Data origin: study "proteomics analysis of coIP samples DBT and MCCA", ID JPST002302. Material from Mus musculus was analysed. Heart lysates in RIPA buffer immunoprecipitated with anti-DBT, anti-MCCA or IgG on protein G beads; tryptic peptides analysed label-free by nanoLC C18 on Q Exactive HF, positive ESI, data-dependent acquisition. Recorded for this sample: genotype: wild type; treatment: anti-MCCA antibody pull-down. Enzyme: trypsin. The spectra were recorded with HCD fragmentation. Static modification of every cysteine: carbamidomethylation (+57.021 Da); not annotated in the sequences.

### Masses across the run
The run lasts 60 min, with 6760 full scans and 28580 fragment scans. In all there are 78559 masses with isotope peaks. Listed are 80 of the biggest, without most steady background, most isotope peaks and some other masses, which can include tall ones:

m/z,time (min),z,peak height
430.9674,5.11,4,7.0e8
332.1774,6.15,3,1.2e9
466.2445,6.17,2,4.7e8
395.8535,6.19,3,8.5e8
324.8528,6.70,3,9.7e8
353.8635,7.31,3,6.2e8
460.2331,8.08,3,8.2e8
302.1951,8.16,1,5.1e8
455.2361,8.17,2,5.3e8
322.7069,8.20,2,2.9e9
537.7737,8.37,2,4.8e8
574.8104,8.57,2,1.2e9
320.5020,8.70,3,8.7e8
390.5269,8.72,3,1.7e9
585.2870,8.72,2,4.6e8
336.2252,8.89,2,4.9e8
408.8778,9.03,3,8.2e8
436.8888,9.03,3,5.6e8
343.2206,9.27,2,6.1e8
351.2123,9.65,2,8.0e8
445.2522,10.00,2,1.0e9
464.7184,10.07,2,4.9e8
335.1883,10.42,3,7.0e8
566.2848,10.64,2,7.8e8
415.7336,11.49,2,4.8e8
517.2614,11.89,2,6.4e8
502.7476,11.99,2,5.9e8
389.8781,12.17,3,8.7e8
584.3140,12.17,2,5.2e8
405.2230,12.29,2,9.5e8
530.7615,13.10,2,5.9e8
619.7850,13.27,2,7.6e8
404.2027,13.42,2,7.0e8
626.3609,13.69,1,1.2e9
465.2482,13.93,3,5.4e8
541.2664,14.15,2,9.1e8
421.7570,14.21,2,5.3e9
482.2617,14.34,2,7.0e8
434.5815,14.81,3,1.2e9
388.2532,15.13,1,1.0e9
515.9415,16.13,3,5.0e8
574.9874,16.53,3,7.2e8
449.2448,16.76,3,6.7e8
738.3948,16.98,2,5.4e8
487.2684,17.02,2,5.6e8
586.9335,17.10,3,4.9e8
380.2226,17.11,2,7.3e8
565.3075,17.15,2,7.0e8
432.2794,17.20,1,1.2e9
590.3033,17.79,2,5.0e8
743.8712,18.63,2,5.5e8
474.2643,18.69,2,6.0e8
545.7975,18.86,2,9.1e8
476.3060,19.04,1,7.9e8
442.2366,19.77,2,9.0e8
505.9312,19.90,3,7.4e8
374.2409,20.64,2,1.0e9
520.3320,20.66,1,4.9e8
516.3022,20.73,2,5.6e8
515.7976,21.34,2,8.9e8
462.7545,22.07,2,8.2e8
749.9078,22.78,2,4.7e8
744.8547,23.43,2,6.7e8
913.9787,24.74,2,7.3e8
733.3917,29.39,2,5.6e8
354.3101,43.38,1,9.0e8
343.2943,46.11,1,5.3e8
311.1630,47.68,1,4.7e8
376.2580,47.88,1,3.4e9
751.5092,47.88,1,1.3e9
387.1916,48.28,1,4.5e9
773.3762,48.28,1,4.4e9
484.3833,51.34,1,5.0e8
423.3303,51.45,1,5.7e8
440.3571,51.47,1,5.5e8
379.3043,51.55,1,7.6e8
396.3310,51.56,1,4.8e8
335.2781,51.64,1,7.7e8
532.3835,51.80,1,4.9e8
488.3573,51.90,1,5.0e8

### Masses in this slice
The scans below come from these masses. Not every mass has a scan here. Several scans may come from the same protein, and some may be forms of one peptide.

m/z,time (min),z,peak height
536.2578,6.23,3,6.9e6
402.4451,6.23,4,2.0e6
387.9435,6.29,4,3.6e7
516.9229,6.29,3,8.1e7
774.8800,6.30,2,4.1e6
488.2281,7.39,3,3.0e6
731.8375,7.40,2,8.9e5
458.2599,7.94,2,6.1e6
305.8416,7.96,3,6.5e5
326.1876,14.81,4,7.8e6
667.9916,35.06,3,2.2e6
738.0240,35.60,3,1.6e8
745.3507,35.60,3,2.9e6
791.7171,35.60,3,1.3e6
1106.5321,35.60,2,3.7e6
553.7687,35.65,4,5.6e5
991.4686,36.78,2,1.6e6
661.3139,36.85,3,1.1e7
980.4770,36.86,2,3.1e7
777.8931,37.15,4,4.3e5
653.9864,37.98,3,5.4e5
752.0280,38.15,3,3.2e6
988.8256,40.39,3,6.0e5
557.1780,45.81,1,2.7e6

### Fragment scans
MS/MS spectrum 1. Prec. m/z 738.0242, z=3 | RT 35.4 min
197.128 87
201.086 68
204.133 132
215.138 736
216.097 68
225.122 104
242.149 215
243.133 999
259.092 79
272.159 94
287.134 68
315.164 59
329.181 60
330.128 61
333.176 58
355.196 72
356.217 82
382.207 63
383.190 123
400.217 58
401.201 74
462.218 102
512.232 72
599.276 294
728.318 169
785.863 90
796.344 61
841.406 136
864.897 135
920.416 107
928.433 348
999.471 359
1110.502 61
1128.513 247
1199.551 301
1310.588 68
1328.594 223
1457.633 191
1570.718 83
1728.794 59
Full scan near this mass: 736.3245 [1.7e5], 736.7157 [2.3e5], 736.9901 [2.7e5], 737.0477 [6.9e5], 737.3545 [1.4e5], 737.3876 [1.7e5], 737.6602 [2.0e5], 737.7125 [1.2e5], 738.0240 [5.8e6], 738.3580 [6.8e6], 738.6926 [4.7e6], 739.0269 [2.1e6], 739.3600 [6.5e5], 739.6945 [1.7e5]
Ion assignments: 201.09 int(EA) | 204.13 y2 | 215.14 a2 | 216.10 int(QS) | 225.12 b2-H2O | 242.15 int(LQ) | 243.13 b2 | 259.09 int(EE) | 272.16 int(SAL) | 287.13 int(QSA) | 315.16 y3-H2O | 329.18 int(LQS) | 330.13 int(EEA) | 333.18 y3 | 356.22 b3 | 400.22 int(LQSA) | 401.20 int(SALE) | 462.22 y4 | 599.28 y5 | 728.32 y6 | 785.86 y14 2+ | 841.41 y7 | 864.90 y16 2+ | 920.42 y17-NH3 2+ | 928.43 y8 | 999.47 y9 | 1110.50 y10-H2O | 1128.51 y10 | 1199.55 y11 | 1310.59 y12-H2O | 1328.59 y12 | 1457.63 y13 | 1570.72 y14 | 1728.79 y16
Peptide candidates: {"LELQSALEEAEASLEHEEGK": "99%"}
From: Myosin-6 (Myh6, Q02566) (or a close relative)

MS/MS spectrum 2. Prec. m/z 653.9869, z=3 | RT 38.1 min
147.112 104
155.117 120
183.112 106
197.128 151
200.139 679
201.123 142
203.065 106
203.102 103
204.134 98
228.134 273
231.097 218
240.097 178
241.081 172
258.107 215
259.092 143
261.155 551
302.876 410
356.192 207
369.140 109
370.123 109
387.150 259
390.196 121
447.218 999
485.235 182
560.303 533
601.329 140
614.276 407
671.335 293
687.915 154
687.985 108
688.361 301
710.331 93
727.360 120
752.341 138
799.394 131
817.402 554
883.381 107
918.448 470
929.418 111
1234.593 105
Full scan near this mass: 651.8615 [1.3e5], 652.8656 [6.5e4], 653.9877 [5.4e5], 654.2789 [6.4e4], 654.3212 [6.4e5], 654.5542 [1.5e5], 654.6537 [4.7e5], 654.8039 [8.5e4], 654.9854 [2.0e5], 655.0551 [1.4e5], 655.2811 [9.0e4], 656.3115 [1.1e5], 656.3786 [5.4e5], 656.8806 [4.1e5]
Ion assignments: 147.11 y1 | 183.11 int(IS-H2O) | 200.14 a2 | 201.12 int(IS) | 203.07 int(SD) | 203.10 int(TE-CO) | 204.13 y2 | 228.13 b2 | 231.10 int(TE) | 240.10 int(QE-H2O) | 241.08 int(EE-H2O) | 258.11 int(QE) | 259.09 int(EE) | 261.16 y3 | 356.19 b3 | 369.14 int(QEE-H2O) | 387.15 int(QEE) | 390.20 y4 | 447.22 y5 | 485.24 b4 | 560.30 y6 | 614.28 b5 | 671.34 y7-NH3 | 688.36 y7 | 710.33 b6-NH3 | 727.36 b6 | 799.39 y8-H2O | 817.40 y8 | 918.45 y9 | 929.42 b8
Peptide candidates: {"NLQEEISDLTEQLGEGGK": "99%"}
From: Myosin-6 (Myh6, Q02566)

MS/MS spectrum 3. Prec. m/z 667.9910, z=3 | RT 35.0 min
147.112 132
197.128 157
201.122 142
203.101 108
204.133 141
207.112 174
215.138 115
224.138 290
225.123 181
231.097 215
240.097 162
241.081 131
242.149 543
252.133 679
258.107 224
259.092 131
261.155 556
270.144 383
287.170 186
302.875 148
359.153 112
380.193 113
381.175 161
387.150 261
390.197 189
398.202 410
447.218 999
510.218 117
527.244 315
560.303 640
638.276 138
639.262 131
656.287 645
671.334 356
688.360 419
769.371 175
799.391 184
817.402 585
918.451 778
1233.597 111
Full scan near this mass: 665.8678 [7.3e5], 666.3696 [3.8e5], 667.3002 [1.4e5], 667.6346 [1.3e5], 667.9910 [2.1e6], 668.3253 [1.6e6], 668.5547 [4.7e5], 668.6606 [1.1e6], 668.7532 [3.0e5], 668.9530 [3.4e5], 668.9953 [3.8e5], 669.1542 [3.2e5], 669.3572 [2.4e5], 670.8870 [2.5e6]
Compared with scan 2, the neutral mass is about 42.01 Da heavier. The peaks in common include scan 2's y2, y3, y4, y5, y6, y7, y8 and y9. Moved by the same mass: scan 2's b2 to 270.14, b3 to 398.20, b4 to 527.24, b5 to 656.29, b6 to 769.37.
Ion assignments: 147.11 y1 | 197.13 int(LT-H2O) | 201.12 int(IS) | 203.10 int(TE-CO) | 204.13 y2 | 215.14 int(LT) | 231.10 int(TE) | 240.10 int(QE-H2O) | 241.08 int(EE-H2O) | 242.15 a2 | 252.13 b2-H2O | 258.11 int(QE) | 259.09 int(EE) | 261.16 y3 | 270.14 b2 | 359.15 int(TEQ) | 380.19 b3-H2O | 381.18 b3-NH3 | 387.15 int(QEE) | 390.20 y4 | 398.20 b3 | 447.22 y5 | 510.22 b4-NH3 | 527.24 b4 | 560.30 y6 | 638.28 b5-H2O | 639.26 b5-NH3 | 656.29 b5 | 671.33 y7-NH3 | 688.36 y7 | 769.37 b6 | 799.39 y8-H2O | 817.40 y8 | 918.45 y9 | 1233.60 y12
Peptide candidates: {"(+42.01)-NLQEEISDLTEQLGEGGK": "80%"}
From: Myosin-6 (Myh6, Q02566), if the peptide is right

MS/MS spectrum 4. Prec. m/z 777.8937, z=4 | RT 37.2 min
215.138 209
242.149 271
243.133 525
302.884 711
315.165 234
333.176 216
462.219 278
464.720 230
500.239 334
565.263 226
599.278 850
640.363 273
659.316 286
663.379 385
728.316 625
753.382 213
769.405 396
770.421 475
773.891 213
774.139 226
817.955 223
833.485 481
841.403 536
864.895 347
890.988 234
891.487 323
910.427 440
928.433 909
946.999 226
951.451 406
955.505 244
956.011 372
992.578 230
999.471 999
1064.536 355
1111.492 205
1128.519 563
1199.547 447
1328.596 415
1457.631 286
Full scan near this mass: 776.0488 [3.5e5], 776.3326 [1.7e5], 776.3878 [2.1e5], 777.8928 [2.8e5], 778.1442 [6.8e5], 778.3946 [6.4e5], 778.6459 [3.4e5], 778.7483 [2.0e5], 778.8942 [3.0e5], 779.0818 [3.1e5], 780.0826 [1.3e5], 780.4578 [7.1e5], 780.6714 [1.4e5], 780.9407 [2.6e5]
Relative to scan 1, this peptide measures about 896.49 Da heavier. Recurring here: that scan's y7, y8, y9, y10, y11, y12, y13 and y16 2+.
Ion assignments: 215.14 int(LE-CO) | 242.15 int(QL) | 243.13 int(LE) | 315.17 y3-H2O | 333.18 y3 | 462.22 y4 | 464.72 y8 2+ | 500.24 y9 2+ | 599.28 y5 | 640.36 b5 | 728.32 y6 | 769.41 b6 | 817.96 b14-NH3 2+ | 841.40 y7 | 864.90 y16 2+ | 890.99 b15 2+ | 891.49 b15 2+ isotope | 910.43 y8-H2O | 928.43 y8 | 947.00 b16-NH3 2+ | 955.51 b16 2+ | 956.01 b16 2+ isotope | 992.58 b8-H2O | 999.47 y9 | 1111.49 y10-NH3 | 1128.52 y10 | 1199.55 y11 | 1328.60 y12 | 1457.63 y13
Peptide candidates: {"(+42.01)-KQLEVEKLELQSALEEAEASLEHEEGK": "90%"}
From: Myosin-6 (Myh6, Q02566)

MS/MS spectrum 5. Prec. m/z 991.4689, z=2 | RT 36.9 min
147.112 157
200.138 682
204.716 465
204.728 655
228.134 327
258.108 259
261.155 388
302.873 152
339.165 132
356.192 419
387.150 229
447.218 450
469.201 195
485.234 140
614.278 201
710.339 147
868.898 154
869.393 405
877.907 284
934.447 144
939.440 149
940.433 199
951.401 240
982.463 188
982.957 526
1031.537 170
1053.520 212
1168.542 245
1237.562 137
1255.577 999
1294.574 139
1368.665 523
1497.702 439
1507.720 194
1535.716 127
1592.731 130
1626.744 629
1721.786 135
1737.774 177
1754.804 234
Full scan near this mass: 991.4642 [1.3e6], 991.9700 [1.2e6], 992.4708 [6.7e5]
Against scan 2, this peptide measures about 21.98 Da heavier. The peaks in common include that scan's b2, b3, b4, b5, y1, y3 and y5. Moved by the same mass: that scan's y9 to 940.43.
Ion assignments: 147.11 y1 | 200.14 a2 | 228.13 b2 | 258.11 int(QE) | 261.16 y3 | 339.17 b3-NH3 | 356.19 b3 | 387.15 int(QEE) | 447.22 y5 | 485.23 b4 | 614.28 b5 | 710.34 b6-NH3 | 868.90 y16-H2O 2+ | 869.39 y16-NH3 2+ | 877.91 y16 2+ | 934.45 y17 2+ | 940.43 y9 | 982.46 prec-H2O 2+ | 982.96 prec-NH3 2+ | 1053.52 y10 | 1168.54 y11 | 1237.56 y12-H2O | 1255.58 y12 | 1294.57 b11 | 1368.67 y13 | 1497.70 y14 | 1507.72 a13 | 1535.72 b13 | 1592.73 b14 | 1626.74 y15 | 1721.79 b15 | 1737.77 y16-NH3 | 1754.80 y16
Peptide candidates: {"NLQEEISDLTEQLGEGGK plus a sodium ion in place of a proton (+21.982 Da), site not determined": "90%"}
From: Myosin-6 (Myh6, Q02566)

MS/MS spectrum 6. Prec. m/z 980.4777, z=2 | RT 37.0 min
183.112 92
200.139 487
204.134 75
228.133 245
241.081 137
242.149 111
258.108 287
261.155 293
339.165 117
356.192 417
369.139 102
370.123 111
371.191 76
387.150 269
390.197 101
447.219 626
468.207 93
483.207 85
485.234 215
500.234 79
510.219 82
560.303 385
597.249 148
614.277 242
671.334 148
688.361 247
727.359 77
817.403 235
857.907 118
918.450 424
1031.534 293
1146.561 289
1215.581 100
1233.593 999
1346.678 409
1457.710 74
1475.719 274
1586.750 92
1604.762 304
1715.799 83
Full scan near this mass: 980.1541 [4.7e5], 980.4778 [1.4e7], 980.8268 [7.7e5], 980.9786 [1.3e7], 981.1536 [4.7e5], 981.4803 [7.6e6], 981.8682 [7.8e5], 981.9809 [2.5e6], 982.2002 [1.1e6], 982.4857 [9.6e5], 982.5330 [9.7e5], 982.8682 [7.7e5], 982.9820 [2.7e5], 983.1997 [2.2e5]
Same neutral mass as scan 2, at another charge. Shared peaks include scan 2's y2, y3, y4, y5, y6, y7, y8 and y9.
Ion assignments: 200.14 a2 | 204.13 y2 | 228.13 b2 | 242.15 int(LQ) | 258.11 int(QE) | 261.16 y3 | 339.17 b3-NH3 | 356.19 b3 | 369.14 int(QEE-H2O) | 371.19 int(LQE) | 387.15 int(QEE) | 390.20 y4 | 447.22 y5 | 468.21 b4-NH3 | 485.23 b4 | 500.23 int(LQEE) | 560.30 y6 | 597.25 b5-NH3 | 614.28 b5 | 671.33 y7-NH3 | 688.36 y7 | 727.36 b6 | 817.40 y8 | 857.91 y16-H2O 2+ | 918.45 y9 | 1031.53 y10 | 1146.56 y11 | 1215.58 y12-H2O | 1233.59 y12 | 1346.68 y13 | 1457.71 y14-H2O | 1475.72 y14 | 1586.75 y15-H2O | 1604.76 y15 | 1715.80 y16-NH3
Peptide candidates: {"NLQEEISDLTEQLGEGGK": "99%"}
From: Myosin-6 (Myh6, Q02566)

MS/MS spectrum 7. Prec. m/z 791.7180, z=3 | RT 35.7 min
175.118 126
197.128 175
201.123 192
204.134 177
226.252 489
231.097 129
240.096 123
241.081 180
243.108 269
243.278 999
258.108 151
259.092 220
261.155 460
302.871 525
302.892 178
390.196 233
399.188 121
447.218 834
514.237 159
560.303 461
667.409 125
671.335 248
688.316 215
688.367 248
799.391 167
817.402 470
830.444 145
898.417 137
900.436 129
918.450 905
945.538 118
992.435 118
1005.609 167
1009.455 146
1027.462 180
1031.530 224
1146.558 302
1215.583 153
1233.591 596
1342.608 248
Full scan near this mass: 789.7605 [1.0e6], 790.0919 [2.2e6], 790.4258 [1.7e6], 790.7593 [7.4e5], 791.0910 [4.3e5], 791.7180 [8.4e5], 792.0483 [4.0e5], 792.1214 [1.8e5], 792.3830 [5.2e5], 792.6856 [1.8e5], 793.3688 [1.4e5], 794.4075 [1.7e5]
Ion assignments: -
Peptide candidates: no confident match

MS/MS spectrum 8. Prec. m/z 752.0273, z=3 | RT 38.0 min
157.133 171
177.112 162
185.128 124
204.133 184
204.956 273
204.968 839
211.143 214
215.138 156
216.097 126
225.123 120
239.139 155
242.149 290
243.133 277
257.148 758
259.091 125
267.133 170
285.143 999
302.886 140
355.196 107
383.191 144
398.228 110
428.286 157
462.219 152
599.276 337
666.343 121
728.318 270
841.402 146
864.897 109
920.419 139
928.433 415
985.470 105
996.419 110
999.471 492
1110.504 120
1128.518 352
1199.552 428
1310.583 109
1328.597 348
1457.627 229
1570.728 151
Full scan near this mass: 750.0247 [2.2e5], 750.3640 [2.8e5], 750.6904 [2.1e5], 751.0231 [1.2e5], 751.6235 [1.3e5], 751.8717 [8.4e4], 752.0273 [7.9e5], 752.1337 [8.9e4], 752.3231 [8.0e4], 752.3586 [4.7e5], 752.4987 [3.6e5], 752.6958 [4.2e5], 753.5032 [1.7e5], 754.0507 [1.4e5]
Relative to scan 1, this peptide measures about 42.01 Da heavier. The peaks in common include that scan's y8, y9, y10, y11, y12, y13, y14 and y16 2+. Moved by the same mass: that scan's b2 to 285.14, b3 to 398.23.
Ion assignments: 157.13 int(AL-CO) | 185.13 int(AL) | 204.13 y2 | 215.14 int(EL-CO) | 216.10 int(QS) | 225.12 int(EL-H2O) | 242.15 int(LQ) | 243.13 int(EL) | 257.15 a2 | 259.09 int(EE) | 267.13 b2-H2O | 285.14 b2 | 398.23 b3 | 462.22 y4 | 599.28 y5 | 666.34 b6-H2O | 728.32 y6 | 841.40 y7 | 864.90 y16 2+ | 920.42 y17-NH3 2+ | 928.43 y8 | 985.47 y18 2+ | 999.47 y9 | 1110.50 y10-H2O | 1128.52 y10 | 1199.55 y11 | 1310.58 y12-H2O | 1328.60 y12 | 1457.63 y13 | 1570.73 y14
Peptide candidates: {"(+42.01)-LELQSALEEAEASLEHEEGK": "85%"}
From: Myosin-6 (Myh6, Q02566) (or a close relative)

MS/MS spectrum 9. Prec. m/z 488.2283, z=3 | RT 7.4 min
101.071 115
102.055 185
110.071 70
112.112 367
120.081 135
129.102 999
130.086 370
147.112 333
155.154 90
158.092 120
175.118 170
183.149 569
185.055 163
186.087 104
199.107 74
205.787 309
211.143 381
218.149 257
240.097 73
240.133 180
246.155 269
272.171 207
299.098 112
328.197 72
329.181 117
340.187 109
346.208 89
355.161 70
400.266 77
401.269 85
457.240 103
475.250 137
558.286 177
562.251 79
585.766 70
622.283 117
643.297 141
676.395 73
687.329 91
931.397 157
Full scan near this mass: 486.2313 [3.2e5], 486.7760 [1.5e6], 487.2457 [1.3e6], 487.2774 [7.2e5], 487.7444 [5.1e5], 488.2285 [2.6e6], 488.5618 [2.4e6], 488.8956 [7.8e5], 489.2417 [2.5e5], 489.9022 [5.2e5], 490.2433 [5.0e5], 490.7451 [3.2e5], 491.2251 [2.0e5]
Ion assignments: 101.07 immonium Q | 102.06 immonium E | 112.11 a1 | 129.10 y1-H2O | 130.09 y1-NH3 | 147.11 y1 | 183.15 a2 | 211.14 b2 | 218.15 y2 | 328.20 y3-H2O | 329.18 y3-NH3 | 340.19 b3 | 346.21 y3 | 457.24 y4-H2O | 475.25 y4 | 558.29 y5-CH4SO | 562.25 y9 2+ | 622.28 y5 | 687.33 y6-CH4SO | 931.40 y8-CH4SO
Peptide candidates: {"(+26.02)-LAEKDEEM(+15.99)EQAK": "85%"}
From: Myosin-6 (Myh6, Q02566) (or a close relative)

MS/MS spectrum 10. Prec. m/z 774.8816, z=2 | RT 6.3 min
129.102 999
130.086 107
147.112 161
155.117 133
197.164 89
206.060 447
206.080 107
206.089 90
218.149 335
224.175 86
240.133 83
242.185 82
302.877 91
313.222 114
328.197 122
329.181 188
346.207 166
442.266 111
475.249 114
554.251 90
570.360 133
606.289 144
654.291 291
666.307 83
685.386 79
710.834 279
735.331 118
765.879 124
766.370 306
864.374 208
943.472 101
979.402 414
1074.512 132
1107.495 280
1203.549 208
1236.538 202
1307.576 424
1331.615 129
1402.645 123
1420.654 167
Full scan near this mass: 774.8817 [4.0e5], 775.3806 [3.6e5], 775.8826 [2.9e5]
Against scan 9, the neutral mass is about 86.09 Da heavier. The peaks in common include scan 9's y1, y2, y3 and y4.
Ion assignments: 129.10 y1-H2O | 130.09 y1-NH3 | 147.11 y1 | 218.15 y2 | 224.18 b2-H2O | 242.19 b2 | 313.22 b3 | 328.20 y3-H2O | 329.18 y3-NH3 | 346.21 y3 | 442.27 b4 | 475.25 y4 | 554.25 y9 2+ | 570.36 b5 | 606.29 y5 | 654.29 y11 2+ | 666.31 b11 2+ | 685.39 b6 | 710.83 y12 2+ | 735.33 y6 | 765.88 prec-H2O 2+ | 766.37 prec-NH3 2+ | 864.37 y7 | 943.47 b8 | 979.40 y8 | 1074.51 b9 | 1107.50 y9 | 1203.55 b10 | 1236.54 y10 | 1307.58 y11 | 1331.62 b11 | 1402.65 b12 | 1420.65 y12
Peptide candidates: {"KLAEKDEEMEQAK": "99%"}
From: Myosin-6 (Myh6, Q02566) (or a close relative)

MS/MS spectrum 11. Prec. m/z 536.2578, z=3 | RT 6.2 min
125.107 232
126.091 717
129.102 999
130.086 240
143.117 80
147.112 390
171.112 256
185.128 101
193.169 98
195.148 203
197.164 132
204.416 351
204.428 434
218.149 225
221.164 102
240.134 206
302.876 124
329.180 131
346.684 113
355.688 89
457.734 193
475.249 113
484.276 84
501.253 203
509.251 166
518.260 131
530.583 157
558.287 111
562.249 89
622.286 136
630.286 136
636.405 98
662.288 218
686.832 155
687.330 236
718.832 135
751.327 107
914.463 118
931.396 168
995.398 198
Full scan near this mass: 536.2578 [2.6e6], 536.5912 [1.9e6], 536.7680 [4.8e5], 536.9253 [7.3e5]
Against scan 10, this peptide measures about 58.00 Da heavier. Shared peaks include scan 10's y1, y2 and y4.
Ion assignments: 129.10 y1-H2O | 130.09 y1-NH3 | 143.12 a1 | 147.11 y1 | 171.11 b1 | 218.15 y2 | 329.18 y3-NH3 | 355.69 b6-NH3 2+ | 475.25 y4 | 484.28 b4 | 530.58 prec-NH3 3+ | 558.29 y5-CH4SO | 562.25 y9 2+ | 622.29 y5 | 630.29 y11-CH4SO 2+ | 662.29 y11 2+ | 686.83 y12-CH4SO 2+ | 687.33 y6-CH4SO | 718.83 y12 2+ | 751.33 y6 | 931.40 y8-CH4SO | 995.40 y8
Peptide candidates: {"(+42.01)-KLAEKDEEM(+15.99)EQAK": "90%"}
From: Myosin-6 (Myh6, Q02566) (or a close relative)

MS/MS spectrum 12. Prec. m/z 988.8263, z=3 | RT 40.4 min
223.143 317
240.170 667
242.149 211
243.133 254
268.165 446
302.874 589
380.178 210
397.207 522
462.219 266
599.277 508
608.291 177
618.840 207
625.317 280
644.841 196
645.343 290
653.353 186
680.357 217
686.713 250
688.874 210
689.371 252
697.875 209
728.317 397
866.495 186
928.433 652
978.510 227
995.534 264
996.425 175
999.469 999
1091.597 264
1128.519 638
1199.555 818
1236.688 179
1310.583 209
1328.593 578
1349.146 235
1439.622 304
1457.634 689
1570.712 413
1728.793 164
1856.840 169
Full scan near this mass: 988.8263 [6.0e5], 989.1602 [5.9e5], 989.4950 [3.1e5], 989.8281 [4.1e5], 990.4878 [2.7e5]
Compared with scan 1, the neutral mass is about 752.41 Da heavier. Shared peaks include that scan's y8, y9, y10, y11, y12, y13, y14 and y16. Moved by the same mass: scan 1's b2 to 995.53 (b8 here).
Ion assignments: 240.17 a2 | 242.15 int(LQ) | 243.13 int(LE) | 268.17 b2 | 380.18 b3-NH3 | 397.21 b3 | 462.22 y4 | 599.28 y5 | 608.29 b5-NH3 | 618.84 b10 2+ | 625.32 b5 | 653.35 b11-H2O 2+ | 688.87 b12-H2O 2+ | 689.37 b12-NH3 2+ | 697.88 b12 2+ | 728.32 y6 | 866.50 b7 | 928.43 y8 | 978.51 b8-NH3 | 995.53 b8 | 999.47 y9 | 1091.60 b9-NH3 | 1128.52 y10 | 1199.56 y11 | 1236.69 b10 | 1310.58 y12-H2O | 1328.59 y12 | 1349.15 y24 2+ | 1439.62 y13-H2O | 1457.63 y13 | 1570.71 y14 | 1728.79 y16 | 1856.84 y17
Peptide candidates: {"(+26.02)-QLEVEKLELQSALEEAEASLEHEEGK": "75%"}
From: Myosin-6 (Myh6, Q02566), if the peptide is right

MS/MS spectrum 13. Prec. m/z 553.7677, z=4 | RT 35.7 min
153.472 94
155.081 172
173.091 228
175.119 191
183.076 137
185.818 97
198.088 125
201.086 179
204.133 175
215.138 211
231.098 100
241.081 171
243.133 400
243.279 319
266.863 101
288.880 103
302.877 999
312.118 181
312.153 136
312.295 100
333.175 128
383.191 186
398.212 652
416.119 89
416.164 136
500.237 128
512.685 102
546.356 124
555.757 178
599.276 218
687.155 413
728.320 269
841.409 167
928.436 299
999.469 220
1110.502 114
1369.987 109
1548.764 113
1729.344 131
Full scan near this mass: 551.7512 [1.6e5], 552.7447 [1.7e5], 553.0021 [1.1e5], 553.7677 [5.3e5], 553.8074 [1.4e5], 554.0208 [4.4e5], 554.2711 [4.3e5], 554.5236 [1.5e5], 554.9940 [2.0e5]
The same neutral mass as scan 1, at another charge and at about the same time. Shared peaks include scan 1's b2, y2, y3, y5, y6, y7, y8 and y9.
Ion assignments: 204.13 y2 | 215.14 a2 | 243.13 b2 | 333.18 y3 | 500.24 y9 2+ | 555.76 y10-H2O 2+ | 599.28 y5 | 728.32 y6 | 841.41 y7 | 928.44 y8 | 999.47 y9 | 1110.50 y10-H2O
Peptide candidates: {"LELQSALEEAEASLEHEEGK": "90%"}
From: Myosin-6 (Myh6, Q02566) (or a close relative)

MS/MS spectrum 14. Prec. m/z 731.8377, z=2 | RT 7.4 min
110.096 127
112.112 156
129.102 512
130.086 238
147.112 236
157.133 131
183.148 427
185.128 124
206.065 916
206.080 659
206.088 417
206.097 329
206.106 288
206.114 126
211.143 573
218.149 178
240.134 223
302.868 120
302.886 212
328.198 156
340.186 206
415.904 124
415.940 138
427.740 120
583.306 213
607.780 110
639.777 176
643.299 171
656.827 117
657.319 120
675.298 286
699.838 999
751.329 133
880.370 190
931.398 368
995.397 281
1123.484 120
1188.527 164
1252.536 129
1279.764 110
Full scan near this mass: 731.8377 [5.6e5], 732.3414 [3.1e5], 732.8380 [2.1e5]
The same neutral mass as scan 9, at another charge and at about the same time. The peaks in common include scan 9's b2, b3, y1 and y2.
Ion assignments: 112.11 a1 | 129.10 y1-H2O | 130.09 y1-NH3 | 147.11 y1 | 183.15 a2 | 211.14 b2 | 218.15 y2 | 328.20 y3-H2O | 340.19 b3 | 583.31 b5 | 699.84 prec-CH4SO 2+ | 751.33 y6 | 880.37 y7 | 931.40 y8-CH4SO | 995.40 y8 | 1123.48 y9 | 1188.53 y10-CH4SO | 1252.54 y10
Peptide candidates: {"(+26.02)-LAEKDEEM(+15.99)EQAK": "60%"}
From: Myosin-6 (Myh6, Q02566) (or a close relative), if the peptide is right

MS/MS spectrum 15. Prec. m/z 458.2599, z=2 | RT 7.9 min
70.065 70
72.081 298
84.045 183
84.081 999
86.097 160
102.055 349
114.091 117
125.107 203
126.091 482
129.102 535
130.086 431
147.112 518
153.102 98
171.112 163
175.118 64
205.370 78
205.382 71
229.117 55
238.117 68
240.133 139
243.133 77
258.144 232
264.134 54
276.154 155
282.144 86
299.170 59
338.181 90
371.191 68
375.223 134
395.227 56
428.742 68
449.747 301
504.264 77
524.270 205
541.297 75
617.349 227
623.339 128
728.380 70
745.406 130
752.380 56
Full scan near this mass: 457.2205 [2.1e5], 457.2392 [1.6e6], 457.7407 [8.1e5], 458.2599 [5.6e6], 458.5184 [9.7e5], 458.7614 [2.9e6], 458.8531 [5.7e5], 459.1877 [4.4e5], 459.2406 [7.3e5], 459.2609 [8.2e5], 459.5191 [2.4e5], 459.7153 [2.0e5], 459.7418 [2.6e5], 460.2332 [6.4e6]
Ion assignments: 72.08 immonium V | 84.05 immonium E-H2O | 84.08 immonium K-NH3 | 86.10 immonium L/I | 102.06 immonium E | 129.10 y1-H2O | 130.09 y1-NH3 | 147.11 y1 | 171.11 b1 | 229.12 int(EV) | 243.13 int(LE) | 258.14 y2-H2O | 276.15 y2 | 282.14 b2-NH3 | 299.17 b2 | 371.19 int(QLE) | 375.22 y3 | 395.23 b3-NH3 | 449.75 prec-NH3 2+ | 504.26 y4 | 524.27 b4-NH3 | 541.30 b4 | 617.35 y5 | 623.34 b5-NH3 | 728.38 y6-NH3 | 745.41 y6 | 752.38 b6-NH3
Peptide candidates: {"(+42.01)-KQLEVEK": "90%"}
From: Myosin-6 (Myh6, Q02566)

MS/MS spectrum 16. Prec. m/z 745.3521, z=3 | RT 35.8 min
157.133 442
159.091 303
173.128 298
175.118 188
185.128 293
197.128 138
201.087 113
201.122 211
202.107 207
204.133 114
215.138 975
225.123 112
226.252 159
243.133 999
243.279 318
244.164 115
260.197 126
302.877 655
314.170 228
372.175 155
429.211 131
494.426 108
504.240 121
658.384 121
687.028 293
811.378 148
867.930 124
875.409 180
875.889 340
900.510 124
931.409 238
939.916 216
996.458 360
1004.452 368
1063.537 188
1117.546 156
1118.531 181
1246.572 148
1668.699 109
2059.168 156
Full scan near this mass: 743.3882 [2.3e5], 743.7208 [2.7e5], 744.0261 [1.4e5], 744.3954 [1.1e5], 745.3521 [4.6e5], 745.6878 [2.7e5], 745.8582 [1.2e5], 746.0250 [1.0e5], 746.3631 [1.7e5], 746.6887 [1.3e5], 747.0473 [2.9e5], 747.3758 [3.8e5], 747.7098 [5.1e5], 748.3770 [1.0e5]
Ion assignments: 204.13 y2 | 215.14 a2 | 225.12 b2-H2O | 243.13 b2 | 314.17 int(ALE) | 372.18 int(LEE) | 875.89 y16 2+ | 931.41 y17-NH3 2+ | 939.92 y17 2+ | 996.46 y18 2+
Peptide candidates: {"LELQSALEEAEASLEHEEGK with a sodium ion in place of a proton (+21.982 Da) (unlocalised)": "40%"}
From: Myosin-6 (Myh6, Q02566) (or a close relative), if the peptide is right

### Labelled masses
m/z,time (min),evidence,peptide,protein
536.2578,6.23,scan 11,(+42.01)-KLAEKDEEM(+15.99)EQAK,Myh6 (or a close relative)
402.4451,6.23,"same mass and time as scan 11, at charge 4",(+42.01)-KLAEKDEEM(+15.99)EQAK,Myh6 (or a close relative)
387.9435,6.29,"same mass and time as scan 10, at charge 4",KLAEKDEEMEQAK,Myh6 (or a close relative)
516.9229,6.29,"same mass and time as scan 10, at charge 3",KLAEKDEEMEQAK,Myh6 (or a close relative)
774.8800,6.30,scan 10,KLAEKDEEMEQAK,Myh6 (or a close relative)
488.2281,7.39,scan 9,(+26.02)-LAEKDEEM(+15.99)EQAK,Myh6 (or a close relative)
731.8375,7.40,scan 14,(+26.02)-LAEKDEEM(+15.99)EQAK (uncertain),"Myh6 (or a close relative), if the peptide is right"
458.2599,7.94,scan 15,(+42.01)-KQLEVEK,Myh6
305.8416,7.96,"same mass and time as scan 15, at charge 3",(+42.01)-KQLEVEK,Myh6
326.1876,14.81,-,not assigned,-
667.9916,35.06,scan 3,(+42.01)-NLQEEISDLTEQLGEGGK (uncertain),"Myh6, if the peptide is right"
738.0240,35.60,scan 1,LELQSALEEAEASLEHEEGK,Myh6 (or a close relative)
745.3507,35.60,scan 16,"LELQSALEEAEASLEHEEGK and a sodium ion in place of a proton (+21.982 Da), position not fixed by the fragments (only a guess)","Myh6 (or a close relative), if the peptide is right"
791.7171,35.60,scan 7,not assigned,-
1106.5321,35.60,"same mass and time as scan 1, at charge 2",LELQSALEEAEASLEHEEGK,Myh6 (or a close relative)
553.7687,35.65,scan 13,LELQSALEEAEASLEHEEGK,Myh6 (or a close relative)
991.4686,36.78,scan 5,NLQEEISDLTEQLGEGGK + a sodium ion in place of a proton (+21.982 Da) (site open),Myh6
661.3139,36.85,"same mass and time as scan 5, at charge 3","NLQEEISDLTEQLGEGGK, carrying a sodium ion in place of a proton (+21.982 Da) at an undetermined site",Myh6
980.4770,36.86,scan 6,NLQEEISDLTEQLGEGGK,Myh6
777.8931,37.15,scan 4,(+42.01)-KQLEVEKLELQSALEEAEASLEHEEGK,Myh6
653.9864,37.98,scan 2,NLQEEISDLTEQLGEGGK,Myh6
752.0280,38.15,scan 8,(+42.01)-LELQSALEEAEASLEHEEGK,Myh6 (or a close relative)
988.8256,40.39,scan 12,(+26.02)-QLEVEKLELQSALEEAEASLEHEEGK (uncertain),"Myh6, if the peptide is right"
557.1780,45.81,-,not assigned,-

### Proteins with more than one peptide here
- Scans 1, 2, 4, 5, 6, 8, 9, 10, 11, 13 and 15: 6 peptides of Myosin-6 (Myh6, Q02566). These scans cover residues 1506-1523, 1533-1559 and 1577-1589 of its 1938 residues. 3 of the peptides could also come from a close relative. Scans 3, 12, 14 and 16 may belong here too.